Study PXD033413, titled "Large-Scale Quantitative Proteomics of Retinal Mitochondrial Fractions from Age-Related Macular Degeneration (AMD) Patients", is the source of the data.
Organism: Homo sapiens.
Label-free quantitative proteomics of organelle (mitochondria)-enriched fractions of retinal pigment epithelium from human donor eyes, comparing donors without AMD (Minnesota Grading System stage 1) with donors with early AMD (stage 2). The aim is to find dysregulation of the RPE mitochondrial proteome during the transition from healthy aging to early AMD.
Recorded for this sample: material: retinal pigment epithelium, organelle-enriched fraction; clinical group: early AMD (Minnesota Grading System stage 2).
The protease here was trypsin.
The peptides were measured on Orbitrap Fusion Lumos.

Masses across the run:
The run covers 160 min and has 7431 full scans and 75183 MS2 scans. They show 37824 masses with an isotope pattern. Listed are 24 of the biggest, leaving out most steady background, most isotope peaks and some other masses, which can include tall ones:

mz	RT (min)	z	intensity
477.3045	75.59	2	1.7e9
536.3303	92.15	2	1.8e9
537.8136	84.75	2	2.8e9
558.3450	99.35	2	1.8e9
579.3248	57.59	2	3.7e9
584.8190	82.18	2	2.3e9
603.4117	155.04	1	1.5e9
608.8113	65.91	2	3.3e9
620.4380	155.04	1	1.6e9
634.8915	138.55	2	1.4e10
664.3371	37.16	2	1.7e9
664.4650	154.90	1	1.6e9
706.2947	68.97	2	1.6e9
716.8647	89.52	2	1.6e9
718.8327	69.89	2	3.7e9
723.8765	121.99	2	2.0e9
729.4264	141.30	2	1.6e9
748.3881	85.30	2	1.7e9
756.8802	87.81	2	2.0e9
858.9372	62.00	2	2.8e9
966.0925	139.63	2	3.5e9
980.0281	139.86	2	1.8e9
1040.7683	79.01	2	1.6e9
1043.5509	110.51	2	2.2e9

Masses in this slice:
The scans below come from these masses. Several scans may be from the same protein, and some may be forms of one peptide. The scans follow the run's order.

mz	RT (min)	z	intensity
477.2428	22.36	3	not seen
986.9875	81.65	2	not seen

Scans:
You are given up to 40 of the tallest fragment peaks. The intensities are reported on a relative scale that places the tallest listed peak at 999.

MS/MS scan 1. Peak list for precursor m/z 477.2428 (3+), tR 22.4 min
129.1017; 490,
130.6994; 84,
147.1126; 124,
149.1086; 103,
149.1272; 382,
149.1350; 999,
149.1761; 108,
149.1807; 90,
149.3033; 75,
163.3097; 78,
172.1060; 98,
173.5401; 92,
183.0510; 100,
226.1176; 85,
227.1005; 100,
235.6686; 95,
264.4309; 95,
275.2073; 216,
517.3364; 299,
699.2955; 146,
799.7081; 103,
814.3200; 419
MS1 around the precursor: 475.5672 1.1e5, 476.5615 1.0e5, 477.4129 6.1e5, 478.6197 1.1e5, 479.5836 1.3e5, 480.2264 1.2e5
Ions assigned: 147.1126 y1, 275.2073 y2, 517.3364 y4, 699.2955 b6, 814.3200 b7, 129.1017 y1-H2O, 226.1176 b4-H2O^2
Call: KPENDDDVEIKK
Match probability: 90%

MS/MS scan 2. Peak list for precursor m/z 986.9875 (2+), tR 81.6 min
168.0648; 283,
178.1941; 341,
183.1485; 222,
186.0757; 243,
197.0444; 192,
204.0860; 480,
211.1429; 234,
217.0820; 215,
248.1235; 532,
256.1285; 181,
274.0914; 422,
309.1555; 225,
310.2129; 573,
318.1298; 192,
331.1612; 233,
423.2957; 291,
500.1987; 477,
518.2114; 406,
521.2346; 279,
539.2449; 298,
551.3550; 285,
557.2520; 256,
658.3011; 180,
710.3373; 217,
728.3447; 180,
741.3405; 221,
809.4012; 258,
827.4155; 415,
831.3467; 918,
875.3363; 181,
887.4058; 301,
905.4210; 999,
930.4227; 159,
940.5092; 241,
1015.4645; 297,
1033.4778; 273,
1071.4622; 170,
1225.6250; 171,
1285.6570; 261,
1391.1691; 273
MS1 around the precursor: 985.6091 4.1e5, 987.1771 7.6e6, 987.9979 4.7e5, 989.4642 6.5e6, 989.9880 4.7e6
Ions assigned: none made
Call: no peptide assigned

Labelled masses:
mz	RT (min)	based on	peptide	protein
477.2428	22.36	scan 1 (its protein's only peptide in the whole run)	KPENDDDVEIKK	SLC39A6 (rests on one peptide)
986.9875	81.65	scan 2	no label	-